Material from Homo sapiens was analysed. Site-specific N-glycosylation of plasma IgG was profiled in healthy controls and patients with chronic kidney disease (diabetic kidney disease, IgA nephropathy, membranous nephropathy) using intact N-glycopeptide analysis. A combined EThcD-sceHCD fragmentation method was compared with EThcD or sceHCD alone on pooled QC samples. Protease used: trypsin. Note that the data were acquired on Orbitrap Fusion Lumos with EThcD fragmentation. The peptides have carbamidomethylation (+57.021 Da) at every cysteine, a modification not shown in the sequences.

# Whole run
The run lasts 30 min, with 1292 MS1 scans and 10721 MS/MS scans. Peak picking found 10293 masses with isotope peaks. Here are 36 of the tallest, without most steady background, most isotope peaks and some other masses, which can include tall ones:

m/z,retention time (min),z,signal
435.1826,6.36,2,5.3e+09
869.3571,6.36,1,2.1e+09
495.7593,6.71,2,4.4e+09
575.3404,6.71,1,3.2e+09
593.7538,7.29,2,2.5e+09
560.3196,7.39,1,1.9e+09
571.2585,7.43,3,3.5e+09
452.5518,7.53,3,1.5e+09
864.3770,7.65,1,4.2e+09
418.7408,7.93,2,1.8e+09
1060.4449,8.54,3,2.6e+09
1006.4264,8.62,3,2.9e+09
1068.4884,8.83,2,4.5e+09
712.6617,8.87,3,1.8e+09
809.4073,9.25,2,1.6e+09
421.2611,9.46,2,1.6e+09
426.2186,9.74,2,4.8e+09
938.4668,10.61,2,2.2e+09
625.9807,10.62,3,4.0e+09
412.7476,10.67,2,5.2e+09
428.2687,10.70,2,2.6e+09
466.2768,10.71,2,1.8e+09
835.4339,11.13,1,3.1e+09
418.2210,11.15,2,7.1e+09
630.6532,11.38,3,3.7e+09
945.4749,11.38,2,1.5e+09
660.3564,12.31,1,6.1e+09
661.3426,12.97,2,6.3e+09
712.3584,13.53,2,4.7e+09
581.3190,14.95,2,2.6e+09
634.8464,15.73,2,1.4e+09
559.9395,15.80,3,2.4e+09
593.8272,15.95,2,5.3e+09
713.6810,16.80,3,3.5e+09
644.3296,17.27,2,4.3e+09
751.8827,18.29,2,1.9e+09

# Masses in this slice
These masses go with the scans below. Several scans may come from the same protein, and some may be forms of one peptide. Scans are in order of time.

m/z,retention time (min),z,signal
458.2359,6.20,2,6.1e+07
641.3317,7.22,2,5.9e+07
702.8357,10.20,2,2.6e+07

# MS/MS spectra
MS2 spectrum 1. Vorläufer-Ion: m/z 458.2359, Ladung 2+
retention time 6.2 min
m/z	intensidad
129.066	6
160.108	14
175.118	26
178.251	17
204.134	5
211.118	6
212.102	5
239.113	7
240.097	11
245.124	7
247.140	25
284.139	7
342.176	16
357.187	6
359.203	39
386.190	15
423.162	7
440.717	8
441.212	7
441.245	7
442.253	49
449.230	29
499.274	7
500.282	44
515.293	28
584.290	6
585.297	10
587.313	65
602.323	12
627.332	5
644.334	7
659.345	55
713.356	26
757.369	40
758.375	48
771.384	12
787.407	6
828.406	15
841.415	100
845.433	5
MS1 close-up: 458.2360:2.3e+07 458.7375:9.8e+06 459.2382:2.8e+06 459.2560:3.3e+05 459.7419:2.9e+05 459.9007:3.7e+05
Candidate sequences:
* QQGSGVPSR | 99%
Source protein: Immunoglobulin lambda variable 5-39 (IGLV5-39, A0A0G2JS06) (or a close relative)
Identified fragments: 175.118 = y1 | 239.113 = b2-H2O | 240.097 = b2-NH3 | 245.124 = y2-NH3 | 247.140 = z2+H | 342.176 = y3-NH3 | 359.203 = y3 | 441.245 = y4-NH3 | 442.253 = z4 | 449.230 = p-H2O++ | 499.274 = z5 | 500.282 = z5+H | 515.293 = y5 | 585.297 = y6-NH3 | 587.313 = z6+H | 602.323 = y6 | 644.334 = z7+H | 659.345 = y7 | 757.369 = c8-H | 758.375 = c8 | 771.384 = z8 | 787.407 = y8

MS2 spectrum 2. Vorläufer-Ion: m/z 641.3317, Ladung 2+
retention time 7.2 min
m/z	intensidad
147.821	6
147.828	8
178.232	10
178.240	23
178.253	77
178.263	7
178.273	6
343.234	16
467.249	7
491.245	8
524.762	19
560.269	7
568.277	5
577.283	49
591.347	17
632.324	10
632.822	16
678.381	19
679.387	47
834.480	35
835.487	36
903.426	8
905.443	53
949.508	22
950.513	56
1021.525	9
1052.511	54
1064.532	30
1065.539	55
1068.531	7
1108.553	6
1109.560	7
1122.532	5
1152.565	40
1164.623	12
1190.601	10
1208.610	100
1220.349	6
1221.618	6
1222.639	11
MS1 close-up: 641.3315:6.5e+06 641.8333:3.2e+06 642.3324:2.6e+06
Candidate sequences:
* GRFTISRDDSK | 75%
* GRFTLSRDDSK | 25%
The I/L forms fit the peaks equally well.
Source protein: Immunoglobulin heavy variable 3-72 (IGHV3-72, A0A0B4J1Y9) (or a close relative)
Identified fragments under the best match: 467.249 = b8++ | 524.762 = b9++ | 568.277 = b10++ | 591.347 = c5-H | 632.324 = p-H2O++ | 632.822 = p-NH3++ | 678.381 = c6-H | 679.387 = c6 | 834.480 = c7-H | 835.487 = c7 | 905.443 = z8 | 949.508 = c8-H | 950.513 = c8 | 1052.511 = z9 | 1064.532 = c9-H | 1065.539 = c9 | 1068.531 = y9 | 1152.565 = c10 | 1208.610 = z10

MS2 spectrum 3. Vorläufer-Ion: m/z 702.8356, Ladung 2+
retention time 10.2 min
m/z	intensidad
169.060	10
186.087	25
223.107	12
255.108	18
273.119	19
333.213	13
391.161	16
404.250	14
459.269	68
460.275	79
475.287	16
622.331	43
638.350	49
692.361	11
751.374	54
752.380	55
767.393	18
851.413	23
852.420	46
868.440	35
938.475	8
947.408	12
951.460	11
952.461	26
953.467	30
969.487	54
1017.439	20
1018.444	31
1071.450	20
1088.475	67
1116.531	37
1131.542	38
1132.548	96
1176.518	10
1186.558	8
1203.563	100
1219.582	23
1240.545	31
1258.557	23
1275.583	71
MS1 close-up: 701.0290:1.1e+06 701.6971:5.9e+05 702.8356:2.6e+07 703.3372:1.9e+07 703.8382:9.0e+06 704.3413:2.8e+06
Candidate sequences:
* ANSYTTEYAASVK | 99%
Source protein: Immunoglobulin heavy variable 3-72 (IGHV3-72, A0A0B4J1Y9)
Identified fragments: 169.060 = b2-NH3 | 186.087 = b2 | 255.108 = b3-H2O | 273.119 = b3 | 333.213 = y3 | 404.250 = y4 | 459.269 = z5 | 460.275 = z5+H | 475.287 = y5 | 622.331 = z6 | 638.350 = y6 | 751.374 = z7 | 752.380 = z7+H | 767.393 = y7 | 851.413 = y8-NH3 | 852.420 = z8 | 868.440 = y8 | 947.408 = c8 | 952.461 = y9-NH3 | 953.467 = z9 | 969.487 = y9 | 1017.439 = c9-H | 1018.444 = c9 | 1088.475 = c10-H | 1116.531 = z10 | 1132.548 = y10 | 1176.518 = c11 | 1203.563 = z11 | 1219.582 = y11 | 1240.545 = b12-H2O | 1258.557 = b12 | 1275.583 = c12

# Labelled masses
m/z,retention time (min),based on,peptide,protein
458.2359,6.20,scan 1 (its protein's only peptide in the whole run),QQGSGVPSR,IGLV5-39 (or a close relative) (rests on one peptide)
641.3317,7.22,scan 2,GRFTISRDDSK (I or L uncertain),IGHV3-72 (or a close relative)
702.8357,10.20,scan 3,ANSYTTEYAASVK,IGHV3-72

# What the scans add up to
- Scans 2 and 3: 2 peptides of Immunoglobulin heavy variable 3-72 (IGHV3-72, A0A0B4J1Y9). These scans cover residues 74-97 of its 119 residues. 1 of the peptides could also come from a close relative.